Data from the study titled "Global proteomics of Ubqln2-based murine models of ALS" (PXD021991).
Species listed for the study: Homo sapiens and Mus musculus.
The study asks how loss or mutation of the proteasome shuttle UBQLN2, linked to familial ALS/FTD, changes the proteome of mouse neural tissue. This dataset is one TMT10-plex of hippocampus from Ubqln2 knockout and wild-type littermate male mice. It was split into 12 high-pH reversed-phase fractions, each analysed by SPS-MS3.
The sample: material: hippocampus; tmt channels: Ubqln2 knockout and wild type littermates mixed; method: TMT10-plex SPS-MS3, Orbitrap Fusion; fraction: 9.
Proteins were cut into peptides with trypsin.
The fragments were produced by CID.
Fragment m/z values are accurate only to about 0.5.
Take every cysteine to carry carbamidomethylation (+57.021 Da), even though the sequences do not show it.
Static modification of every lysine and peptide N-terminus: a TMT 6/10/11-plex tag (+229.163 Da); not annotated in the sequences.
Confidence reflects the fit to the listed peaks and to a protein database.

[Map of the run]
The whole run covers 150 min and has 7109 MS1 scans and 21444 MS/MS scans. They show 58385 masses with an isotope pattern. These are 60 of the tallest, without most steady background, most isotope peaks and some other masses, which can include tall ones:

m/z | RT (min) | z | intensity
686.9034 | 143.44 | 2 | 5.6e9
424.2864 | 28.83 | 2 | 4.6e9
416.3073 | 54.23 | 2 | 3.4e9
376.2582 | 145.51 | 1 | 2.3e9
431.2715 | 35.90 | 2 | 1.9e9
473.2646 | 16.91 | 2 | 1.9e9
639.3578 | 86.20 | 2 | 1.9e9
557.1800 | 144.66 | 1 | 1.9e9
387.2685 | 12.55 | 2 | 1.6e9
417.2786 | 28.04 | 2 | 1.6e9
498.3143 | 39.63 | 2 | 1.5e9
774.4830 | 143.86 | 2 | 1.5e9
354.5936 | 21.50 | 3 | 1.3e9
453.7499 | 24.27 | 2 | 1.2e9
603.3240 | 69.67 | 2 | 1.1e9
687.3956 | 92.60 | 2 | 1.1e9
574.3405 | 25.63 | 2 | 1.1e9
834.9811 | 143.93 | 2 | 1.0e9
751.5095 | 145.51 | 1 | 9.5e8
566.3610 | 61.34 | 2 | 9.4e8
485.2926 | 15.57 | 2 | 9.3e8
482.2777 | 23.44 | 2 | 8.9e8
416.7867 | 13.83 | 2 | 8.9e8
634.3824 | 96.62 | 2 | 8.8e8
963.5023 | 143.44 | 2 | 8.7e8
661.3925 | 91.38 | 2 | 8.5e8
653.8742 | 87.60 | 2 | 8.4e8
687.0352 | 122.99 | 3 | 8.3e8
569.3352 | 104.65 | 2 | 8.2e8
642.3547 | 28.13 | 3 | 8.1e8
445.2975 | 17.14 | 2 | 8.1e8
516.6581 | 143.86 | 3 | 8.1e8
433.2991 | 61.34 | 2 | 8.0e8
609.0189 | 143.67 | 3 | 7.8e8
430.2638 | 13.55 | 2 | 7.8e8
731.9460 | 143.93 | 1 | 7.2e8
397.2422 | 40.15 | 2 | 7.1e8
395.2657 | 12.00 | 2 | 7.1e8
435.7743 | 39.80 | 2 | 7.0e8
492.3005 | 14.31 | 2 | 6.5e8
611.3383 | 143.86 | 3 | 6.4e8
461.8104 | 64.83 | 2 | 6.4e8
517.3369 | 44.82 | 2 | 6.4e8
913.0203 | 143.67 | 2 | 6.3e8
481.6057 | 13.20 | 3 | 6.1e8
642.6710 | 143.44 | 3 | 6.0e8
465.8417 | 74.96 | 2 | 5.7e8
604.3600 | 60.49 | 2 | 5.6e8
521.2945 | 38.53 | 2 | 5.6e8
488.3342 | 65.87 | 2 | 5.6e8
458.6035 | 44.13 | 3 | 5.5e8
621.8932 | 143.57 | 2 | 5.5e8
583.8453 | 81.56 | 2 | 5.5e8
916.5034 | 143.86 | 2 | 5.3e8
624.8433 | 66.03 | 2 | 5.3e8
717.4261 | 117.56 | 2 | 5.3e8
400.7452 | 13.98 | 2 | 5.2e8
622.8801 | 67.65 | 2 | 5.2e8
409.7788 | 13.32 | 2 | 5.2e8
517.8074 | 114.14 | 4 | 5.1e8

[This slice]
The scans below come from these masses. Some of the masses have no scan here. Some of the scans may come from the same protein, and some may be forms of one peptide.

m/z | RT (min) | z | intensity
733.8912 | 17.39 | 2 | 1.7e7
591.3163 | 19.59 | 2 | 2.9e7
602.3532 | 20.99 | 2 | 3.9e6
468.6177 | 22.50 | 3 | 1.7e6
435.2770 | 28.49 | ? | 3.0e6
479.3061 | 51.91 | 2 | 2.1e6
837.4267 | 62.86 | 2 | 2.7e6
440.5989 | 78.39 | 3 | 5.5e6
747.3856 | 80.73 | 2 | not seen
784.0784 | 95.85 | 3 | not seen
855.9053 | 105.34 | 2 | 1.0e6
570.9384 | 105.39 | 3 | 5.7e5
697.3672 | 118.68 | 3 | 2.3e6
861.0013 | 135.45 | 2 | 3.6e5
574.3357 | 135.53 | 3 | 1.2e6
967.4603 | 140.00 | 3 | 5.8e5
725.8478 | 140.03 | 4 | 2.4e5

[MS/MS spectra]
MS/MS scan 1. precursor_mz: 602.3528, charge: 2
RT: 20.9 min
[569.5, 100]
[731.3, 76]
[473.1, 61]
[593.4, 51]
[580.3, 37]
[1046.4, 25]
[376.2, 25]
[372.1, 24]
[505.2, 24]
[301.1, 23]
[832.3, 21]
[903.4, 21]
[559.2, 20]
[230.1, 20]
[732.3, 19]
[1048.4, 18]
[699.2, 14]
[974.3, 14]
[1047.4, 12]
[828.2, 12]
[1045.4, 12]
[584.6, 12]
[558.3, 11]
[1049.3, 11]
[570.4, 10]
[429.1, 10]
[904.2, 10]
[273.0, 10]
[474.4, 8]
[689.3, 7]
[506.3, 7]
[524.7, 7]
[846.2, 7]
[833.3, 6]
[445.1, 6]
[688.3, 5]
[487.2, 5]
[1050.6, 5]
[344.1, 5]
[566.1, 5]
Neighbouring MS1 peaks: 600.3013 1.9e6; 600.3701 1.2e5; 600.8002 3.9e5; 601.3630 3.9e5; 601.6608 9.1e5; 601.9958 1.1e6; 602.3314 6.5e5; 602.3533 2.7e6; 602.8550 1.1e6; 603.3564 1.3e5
Interpretation: AATPEEK
Confidence: 99%
Alternatives: nothing close
Assignments:
* 376.2 = y1
* 505.2 = y2
* 731.3 = y4
* 832.3 = y5
* 903.4 = y6
* 301.1 = b1
* 372.1 = b2
* 473.1 = b3
* 699.2 = b5
* 828.2 = b6
* 487.2 = y2-H2O
* 273.0 = a1
* 344.1 = a2
* 445.1 = a3
* 593.4 = prec-H2O 2+
* 506.3 = y2 iso1
* 732.3 = y4 iso1
* 833.3 = y5 iso1
* 904.2 = y6 iso1

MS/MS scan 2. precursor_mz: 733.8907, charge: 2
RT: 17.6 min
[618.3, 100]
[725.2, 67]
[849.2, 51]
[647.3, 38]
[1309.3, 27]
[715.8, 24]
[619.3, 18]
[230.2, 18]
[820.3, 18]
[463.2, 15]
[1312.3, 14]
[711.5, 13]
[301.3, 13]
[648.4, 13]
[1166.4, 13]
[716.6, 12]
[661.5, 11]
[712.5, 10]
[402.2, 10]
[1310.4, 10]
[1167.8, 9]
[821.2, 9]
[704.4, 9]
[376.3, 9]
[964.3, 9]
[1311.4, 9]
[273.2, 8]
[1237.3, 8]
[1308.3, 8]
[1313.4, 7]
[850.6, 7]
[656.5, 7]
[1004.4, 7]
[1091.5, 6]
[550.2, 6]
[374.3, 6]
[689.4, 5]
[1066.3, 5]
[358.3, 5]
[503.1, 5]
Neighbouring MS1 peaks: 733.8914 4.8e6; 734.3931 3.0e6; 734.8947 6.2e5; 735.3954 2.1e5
Interpretation: ATTDN(+0.98)SPSSK
Confidence: 95%
Alternatives: nothing close
Assignments:
* 376.3 = y1
* 463.2 = y2
* 550.2 = y3
* 647.3 = y4
* 849.2 = y6
* 964.3 = y7
* 1166.4 = y9
* 301.3 = b1
* 402.2 = b2
* 503.1 = b3
* 618.3 = b4
* 820.3 = b6
* 1004.4 = b8
* 1091.5 = b9
* 358.3 = y1-H2O
* 273.2 = a1
* 374.3 = a2
* 725.2 = prec-H2O 2+
* 619.3 = b4 iso1
* 648.4 = y4 iso1
* 821.2 = b6 iso1

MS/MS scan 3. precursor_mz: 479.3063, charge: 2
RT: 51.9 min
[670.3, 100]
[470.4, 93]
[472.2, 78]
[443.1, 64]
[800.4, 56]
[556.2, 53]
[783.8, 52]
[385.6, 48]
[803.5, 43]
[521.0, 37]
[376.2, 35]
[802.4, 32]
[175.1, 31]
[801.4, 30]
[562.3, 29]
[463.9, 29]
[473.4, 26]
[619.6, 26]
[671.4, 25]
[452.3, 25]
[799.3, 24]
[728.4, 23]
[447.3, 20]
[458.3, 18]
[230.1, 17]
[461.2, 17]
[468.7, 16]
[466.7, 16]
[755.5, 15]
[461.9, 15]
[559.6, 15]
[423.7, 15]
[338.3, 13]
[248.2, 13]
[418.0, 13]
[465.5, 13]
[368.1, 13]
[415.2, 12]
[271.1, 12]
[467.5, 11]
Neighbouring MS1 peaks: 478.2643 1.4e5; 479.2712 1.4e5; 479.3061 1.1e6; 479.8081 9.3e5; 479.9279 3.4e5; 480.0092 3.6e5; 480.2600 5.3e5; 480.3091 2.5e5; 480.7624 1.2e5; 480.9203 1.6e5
Interpretation: GGVINLR
Confidence: 70%
Alternatives: nothing close
Assignments:
* 175.1 = y1
* 443.1 = b3
* 556.2 = b4
* 670.3 = b5
* 271.1 = y2-NH3
* 415.2 = a3
* 470.4 = prec-H2O 2+

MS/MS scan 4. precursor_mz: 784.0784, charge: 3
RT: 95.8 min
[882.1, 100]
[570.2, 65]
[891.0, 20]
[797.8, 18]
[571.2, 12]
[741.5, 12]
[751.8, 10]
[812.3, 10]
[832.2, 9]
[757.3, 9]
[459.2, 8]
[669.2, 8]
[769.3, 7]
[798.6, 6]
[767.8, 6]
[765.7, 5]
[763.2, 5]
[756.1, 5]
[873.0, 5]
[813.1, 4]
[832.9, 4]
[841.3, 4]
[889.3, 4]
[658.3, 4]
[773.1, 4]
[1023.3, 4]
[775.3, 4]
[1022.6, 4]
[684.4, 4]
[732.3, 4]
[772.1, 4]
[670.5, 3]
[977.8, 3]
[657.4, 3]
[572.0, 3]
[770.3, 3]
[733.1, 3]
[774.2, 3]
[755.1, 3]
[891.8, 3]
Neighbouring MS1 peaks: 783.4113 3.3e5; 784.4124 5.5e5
Interpretation: QTPGQAPLQSEDLSVPGPGSR
Confidence: 90%
Alternatives: nothing close
Assignments:
* 570.2 = y6
* 669.2 = y7
* 459.2 = b2
* 812.3 = b6
* 1022.6 = b8
* 741.5 = b12 2+
* 797.8 = b13 2+
* 841.3 = b14 2+
* 891.0 = b15 2+
* 832.2 = b14-H2O 2+
* 882.1 = b15-H2O 2+
* 571.2 = y6 iso1
* 813.1 = b6 iso1

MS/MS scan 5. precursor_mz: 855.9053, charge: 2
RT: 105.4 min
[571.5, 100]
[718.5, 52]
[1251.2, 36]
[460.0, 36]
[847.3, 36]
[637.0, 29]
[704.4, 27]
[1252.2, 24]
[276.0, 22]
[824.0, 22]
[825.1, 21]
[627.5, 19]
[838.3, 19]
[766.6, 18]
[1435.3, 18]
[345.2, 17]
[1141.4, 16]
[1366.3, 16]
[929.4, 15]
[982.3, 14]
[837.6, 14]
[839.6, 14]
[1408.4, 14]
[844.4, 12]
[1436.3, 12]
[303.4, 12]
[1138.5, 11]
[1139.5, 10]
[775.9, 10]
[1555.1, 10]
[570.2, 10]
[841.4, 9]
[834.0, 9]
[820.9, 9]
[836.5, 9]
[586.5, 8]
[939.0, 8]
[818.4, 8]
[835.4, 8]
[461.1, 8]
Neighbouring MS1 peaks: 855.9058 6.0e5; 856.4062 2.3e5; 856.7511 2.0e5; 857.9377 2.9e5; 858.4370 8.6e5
Interpretation: DDISLRPDMYPC
Confidence: 99%
Alternatives: nothing close
Assignments:
* 276.0 = y2
* 570.2 = y4
* 1138.5 = y9
* 1251.2 = y10
* 1366.3 = y11
* 345.2 = b1
* 460.0 = b2
* 929.4 = b6
* 1141.4 = b8
* 571.5 = b8 2+
* 1435.3 = b10
* 718.5 = b10 2+
* 461.1 = b2 iso1
* 1252.2 = y10 iso1
* 1436.3 = b10 iso1

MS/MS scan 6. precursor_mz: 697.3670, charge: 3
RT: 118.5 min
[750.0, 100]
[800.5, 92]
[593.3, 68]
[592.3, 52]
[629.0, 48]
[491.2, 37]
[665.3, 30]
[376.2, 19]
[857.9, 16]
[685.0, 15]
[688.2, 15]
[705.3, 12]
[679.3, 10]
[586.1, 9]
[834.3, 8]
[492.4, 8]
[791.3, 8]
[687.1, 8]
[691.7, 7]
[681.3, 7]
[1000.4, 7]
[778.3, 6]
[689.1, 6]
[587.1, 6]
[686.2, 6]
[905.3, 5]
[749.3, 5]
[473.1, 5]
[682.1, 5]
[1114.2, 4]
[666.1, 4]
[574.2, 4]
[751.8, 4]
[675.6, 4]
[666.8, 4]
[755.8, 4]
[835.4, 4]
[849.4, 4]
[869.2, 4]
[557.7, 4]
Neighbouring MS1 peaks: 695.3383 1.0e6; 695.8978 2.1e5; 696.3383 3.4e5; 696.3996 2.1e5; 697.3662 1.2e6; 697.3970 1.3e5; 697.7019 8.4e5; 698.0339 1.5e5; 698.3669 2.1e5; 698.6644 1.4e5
Interpretation: QDLPN(+0.98)AMNAAEITDK
Confidence: 75%
Alternatives: Q(+0.98)DLPNAMNAAEITDK (15%); QDLPNAMN(+0.98)AAEITDK (5%)
Localization is not certain.
Assignments, taking the likeliest candidate:
* 376.2 = y1
* 491.2 = y2
* 592.3 = y3
* 705.3 = y4
* 834.3 = y5
* 905.3 = y6
* 473.1 = b2
* 586.1 = b3
* 1000.4 = b7
* 557.7 = b8 2+
* 593.3 = b9 2+
* 629.0 = b10 2+
* 750.0 = b12 2+
* 800.5 = b13 2+
* 574.2 = y3-H2O
* 688.2 = y4-NH3
* 665.3 = b4-H2O
* 791.3 = b13-H2O 2+
* 857.9 = b14 2+ or y14-H2O 2+
* 492.4 = y2 iso1
* 666.1 = b4-H2O iso1
* 689.1 = y4-NH3 iso1
* 835.4 = y5 iso1

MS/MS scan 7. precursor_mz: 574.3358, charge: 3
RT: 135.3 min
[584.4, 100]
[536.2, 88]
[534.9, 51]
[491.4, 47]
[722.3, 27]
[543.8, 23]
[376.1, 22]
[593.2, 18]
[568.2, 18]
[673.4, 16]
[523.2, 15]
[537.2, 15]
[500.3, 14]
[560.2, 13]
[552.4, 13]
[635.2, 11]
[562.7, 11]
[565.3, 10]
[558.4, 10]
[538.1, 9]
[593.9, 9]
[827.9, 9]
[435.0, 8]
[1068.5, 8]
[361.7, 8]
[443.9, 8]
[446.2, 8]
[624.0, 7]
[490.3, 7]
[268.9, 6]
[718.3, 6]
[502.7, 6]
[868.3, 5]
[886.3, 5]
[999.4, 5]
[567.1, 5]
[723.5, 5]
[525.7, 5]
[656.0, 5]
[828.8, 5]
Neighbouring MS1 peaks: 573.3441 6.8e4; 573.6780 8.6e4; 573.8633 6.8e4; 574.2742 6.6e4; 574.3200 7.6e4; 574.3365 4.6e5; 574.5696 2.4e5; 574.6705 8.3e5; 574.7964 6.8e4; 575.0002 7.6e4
Interpretation: LLEEATISVCK
Confidence: 99%
Alternatives: nothing close
Assignments:
* 376.1 = y1
* 536.2 = y2
* 635.2 = y3
* 722.3 = y4
* 361.7 = y4 2+
* 886.3 = b6
* 443.9 = b6 2+
* 999.4 = b7
* 500.3 = b7 2+
* 543.8 = b8 2+
* 593.2 = b9 2+
* 673.4 = b10 2+
* 868.3 = b6-H2O
* 491.4 = b7-H2O 2+
* 1068.5 = b8-H2O
* 534.9 = b8-H2O 2+
* 584.4 = b9-H2O 2+
* 560.2 = y8-NH3 2+ or y8-H2O 2+
* 537.2 = y2 iso1

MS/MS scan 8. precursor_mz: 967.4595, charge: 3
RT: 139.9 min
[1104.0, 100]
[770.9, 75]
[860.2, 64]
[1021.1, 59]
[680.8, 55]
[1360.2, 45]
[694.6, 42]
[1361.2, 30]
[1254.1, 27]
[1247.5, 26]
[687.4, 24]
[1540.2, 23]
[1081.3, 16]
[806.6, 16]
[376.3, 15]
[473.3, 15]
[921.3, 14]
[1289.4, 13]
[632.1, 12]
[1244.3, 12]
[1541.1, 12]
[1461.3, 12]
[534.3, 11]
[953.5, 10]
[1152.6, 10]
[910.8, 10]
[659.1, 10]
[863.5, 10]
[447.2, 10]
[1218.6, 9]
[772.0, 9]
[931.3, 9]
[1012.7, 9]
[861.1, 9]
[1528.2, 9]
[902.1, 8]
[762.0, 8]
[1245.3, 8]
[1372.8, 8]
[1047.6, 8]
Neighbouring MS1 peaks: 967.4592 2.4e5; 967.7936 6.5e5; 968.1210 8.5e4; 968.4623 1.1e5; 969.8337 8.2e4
Interpretation: ECLPMPSMNAPAQYCNICSAK
Confidence: 99%
Alternatives: nothing close
Assignments:
* 376.3 = y1
* 447.2 = y2
* 534.3 = y3
* 921.3 = y6
* 1081.3 = y7
* 1244.3 = y8
* 770.9 = y11 2+
* 806.6 = y12 2+
* 863.5 = y13 2+
* 1021.1 = y16 2+
* 632.1 = b3
* 860.2 = b5
* 1289.4 = b9
* 1360.2 = b10
* 680.8 = b10 2+
* 910.8 = b14 2+
* 1047.6 = b16 2+
* 1104.0 = b17 2+
* 1218.6 = b19-H2O 2+
* 1254.1 = b20-H2O 2+
* 861.1 = b5 iso1
* 1245.3 = y8 iso1
* 1361.2 = b10 iso1

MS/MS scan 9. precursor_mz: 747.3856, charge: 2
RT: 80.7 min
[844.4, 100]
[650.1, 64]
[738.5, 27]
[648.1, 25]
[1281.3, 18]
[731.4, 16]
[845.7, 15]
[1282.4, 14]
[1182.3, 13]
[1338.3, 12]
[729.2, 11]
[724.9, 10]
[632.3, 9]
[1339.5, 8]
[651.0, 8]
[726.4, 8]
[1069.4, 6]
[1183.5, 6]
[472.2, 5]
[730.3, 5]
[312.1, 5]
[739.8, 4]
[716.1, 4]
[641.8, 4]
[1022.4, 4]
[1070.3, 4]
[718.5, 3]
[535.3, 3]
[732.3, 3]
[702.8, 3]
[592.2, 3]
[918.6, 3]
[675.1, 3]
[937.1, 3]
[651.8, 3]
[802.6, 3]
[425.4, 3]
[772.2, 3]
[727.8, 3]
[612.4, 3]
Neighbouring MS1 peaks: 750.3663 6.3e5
Interpretation: LECPDPQIVGH
Confidence: 99%
Alternatives: nothing close
Assignments:
* 312.1 = y3
* 650.1 = y6
* 1022.4 = y9
* 472.2 = b2
* 632.3 = b3
* 729.2 = b4
* 844.4 = b5
* 1069.4 = b7
* 1182.3 = b8
* 1281.3 = b9
* 1338.3 = b10
* 738.5 = prec-H2O 2+
* 651.0 = y6 iso1
* 730.3 = b4 iso1
* 1070.3 = b7 iso1
* 1183.5 = b8 iso1
* 1282.4 = b9 iso1
* 1339.5 = b10 iso1

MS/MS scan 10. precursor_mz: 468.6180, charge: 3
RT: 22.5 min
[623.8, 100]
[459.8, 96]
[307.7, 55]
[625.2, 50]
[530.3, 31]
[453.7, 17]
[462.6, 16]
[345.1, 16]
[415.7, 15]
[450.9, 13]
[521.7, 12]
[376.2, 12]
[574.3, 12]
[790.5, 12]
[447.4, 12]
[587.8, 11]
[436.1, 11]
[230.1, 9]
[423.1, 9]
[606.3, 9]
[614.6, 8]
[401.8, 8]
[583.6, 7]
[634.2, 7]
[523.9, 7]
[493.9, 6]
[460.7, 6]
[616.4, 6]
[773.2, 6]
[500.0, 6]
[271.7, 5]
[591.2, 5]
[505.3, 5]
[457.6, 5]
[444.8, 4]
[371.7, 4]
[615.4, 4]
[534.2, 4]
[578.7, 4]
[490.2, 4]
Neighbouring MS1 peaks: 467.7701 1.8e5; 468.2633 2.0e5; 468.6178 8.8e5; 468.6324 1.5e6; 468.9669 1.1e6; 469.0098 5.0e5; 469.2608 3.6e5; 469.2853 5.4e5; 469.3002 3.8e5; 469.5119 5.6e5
Interpretation: RLDQAGSAK
Confidence: 99%
Alternatives: nothing close
Assignments:
* 376.2 = y1
* 447.4 = y2
* 534.2 = y3
* 591.2 = y4
* 790.5 = y6
* 453.7 = y7 2+
* 614.6 = b3
* 307.7 = b3 2+
* 371.7 = b4 2+
* 436.1 = b6 2+
* 615.4 = b3 iso1

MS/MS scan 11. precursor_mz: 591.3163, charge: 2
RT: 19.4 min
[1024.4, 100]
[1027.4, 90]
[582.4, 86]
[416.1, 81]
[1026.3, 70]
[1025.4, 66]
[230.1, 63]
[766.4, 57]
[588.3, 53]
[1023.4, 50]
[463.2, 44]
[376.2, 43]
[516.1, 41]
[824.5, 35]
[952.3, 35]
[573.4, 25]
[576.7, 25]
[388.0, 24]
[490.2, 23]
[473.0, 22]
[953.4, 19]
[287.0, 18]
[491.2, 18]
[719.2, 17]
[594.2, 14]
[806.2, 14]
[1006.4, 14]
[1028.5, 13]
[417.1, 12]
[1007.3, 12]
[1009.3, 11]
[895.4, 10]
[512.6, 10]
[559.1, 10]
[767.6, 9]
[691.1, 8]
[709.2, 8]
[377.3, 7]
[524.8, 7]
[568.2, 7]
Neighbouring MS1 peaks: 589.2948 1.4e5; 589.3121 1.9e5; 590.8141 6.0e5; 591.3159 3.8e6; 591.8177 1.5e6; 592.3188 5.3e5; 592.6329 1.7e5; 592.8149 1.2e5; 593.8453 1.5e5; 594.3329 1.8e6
Interpretation: GEGDMSK
Confidence: 99%
Alternatives: nothing close
Assignments:
* 376.2 = y1
* 463.2 = y2
* 594.2 = y3
* 709.2 = y4
* 766.4 = y5
* 895.4 = y6
* 287.0 = b1
* 416.1 = b2
* 473.0 = b3
* 588.3 = b4
* 719.2 = b5
* 806.2 = b6
* 388.0 = a2
* 691.1 = y4-H2O or a5
* 582.4 = prec-H2O 2+
* 377.3 = y1 iso1
* 417.1 = b2 iso1

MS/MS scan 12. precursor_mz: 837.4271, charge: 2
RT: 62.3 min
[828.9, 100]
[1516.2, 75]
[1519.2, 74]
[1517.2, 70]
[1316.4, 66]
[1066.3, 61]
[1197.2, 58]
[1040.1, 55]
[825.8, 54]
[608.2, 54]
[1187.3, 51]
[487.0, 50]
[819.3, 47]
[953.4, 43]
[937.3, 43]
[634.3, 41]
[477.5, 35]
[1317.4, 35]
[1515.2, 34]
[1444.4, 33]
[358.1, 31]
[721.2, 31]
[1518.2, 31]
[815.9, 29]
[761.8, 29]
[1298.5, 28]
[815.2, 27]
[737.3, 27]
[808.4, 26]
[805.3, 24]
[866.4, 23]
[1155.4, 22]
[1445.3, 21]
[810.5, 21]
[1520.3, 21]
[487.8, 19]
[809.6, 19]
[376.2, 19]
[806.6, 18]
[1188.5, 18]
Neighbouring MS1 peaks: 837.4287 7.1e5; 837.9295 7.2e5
Interpretation: QEFSSEEMTK
Confidence: 99%
Alternatives: nothing close
Assignments:
* 376.2 = y1
* 608.2 = y3
* 737.3 = y4
* 866.4 = y5
* 953.4 = y6
* 1040.1 = y7
* 1187.3 = y8
* 1316.4 = y9
* 358.1 = b1
* 487.0 = b2
* 634.3 = b3
* 721.2 = b4
* 808.4 = b5
* 937.3 = b6
* 1066.3 = b7
* 1197.2 = b8
* 1298.5 = b9
* 487.8 = b2 iso1
* 1188.5 = y8 iso1
* 1317.4 = y9 iso1

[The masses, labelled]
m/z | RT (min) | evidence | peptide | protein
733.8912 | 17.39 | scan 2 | ATTDN(+0.98)SPSSK | Gap43
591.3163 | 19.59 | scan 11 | GEGDMSK | Unc13a
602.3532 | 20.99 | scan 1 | AATPEEK | Unc13a
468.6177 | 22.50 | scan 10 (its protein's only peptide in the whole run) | RLDQAGSAK | Wasf3 (rests on one peptide)
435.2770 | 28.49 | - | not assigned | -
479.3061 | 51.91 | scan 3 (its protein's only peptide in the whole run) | GGVINLR (uncertain) | Trmt6, if the peptide is right (rests on one peptide)
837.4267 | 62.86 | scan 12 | QEFSSEEMTK | Vcam1
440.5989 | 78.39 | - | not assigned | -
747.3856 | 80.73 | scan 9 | LECPDPQIVGH | Unc13a
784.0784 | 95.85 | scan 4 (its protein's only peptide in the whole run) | QTPGQAPLQSEDLSVPGPGSR | Dennd1b (rests on one peptide)
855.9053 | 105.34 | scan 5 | DDISLRPDMYPC | Vps41
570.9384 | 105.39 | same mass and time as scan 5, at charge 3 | DDISLRPDMYPC | Vps41
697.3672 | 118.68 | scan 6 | QDLPN(+0.98)AMNAAEITDK (site uncertain) | Arf1 (or a close relative)
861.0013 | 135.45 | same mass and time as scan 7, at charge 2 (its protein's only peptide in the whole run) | LLEEATISVCK | Dym (rests on one peptide)
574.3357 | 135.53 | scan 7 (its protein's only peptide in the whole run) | LLEEATISVCK | Dym (rests on one peptide)
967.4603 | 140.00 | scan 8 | ECLPMPSMNAPAQYCNICSAK | Vps41
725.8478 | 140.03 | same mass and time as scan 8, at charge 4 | ECLPMPSMNAPAQYCNICSAK | Vps41

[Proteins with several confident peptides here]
- Scans 1, 9 and 11: 3 peptides of Protein unc-13 homolog A (Unc13a, Q4KUS2). These scans cover residues 414-420, 476-482 and 1215-1225 of its 1712 residues.
- Scans 5 and 8: 2 peptides of Vacuolar protein sorting-associated protein 41 homolog (Vps41, Q5KU39). These scans cover residues 208-219 and 820-840 of its 853 residues.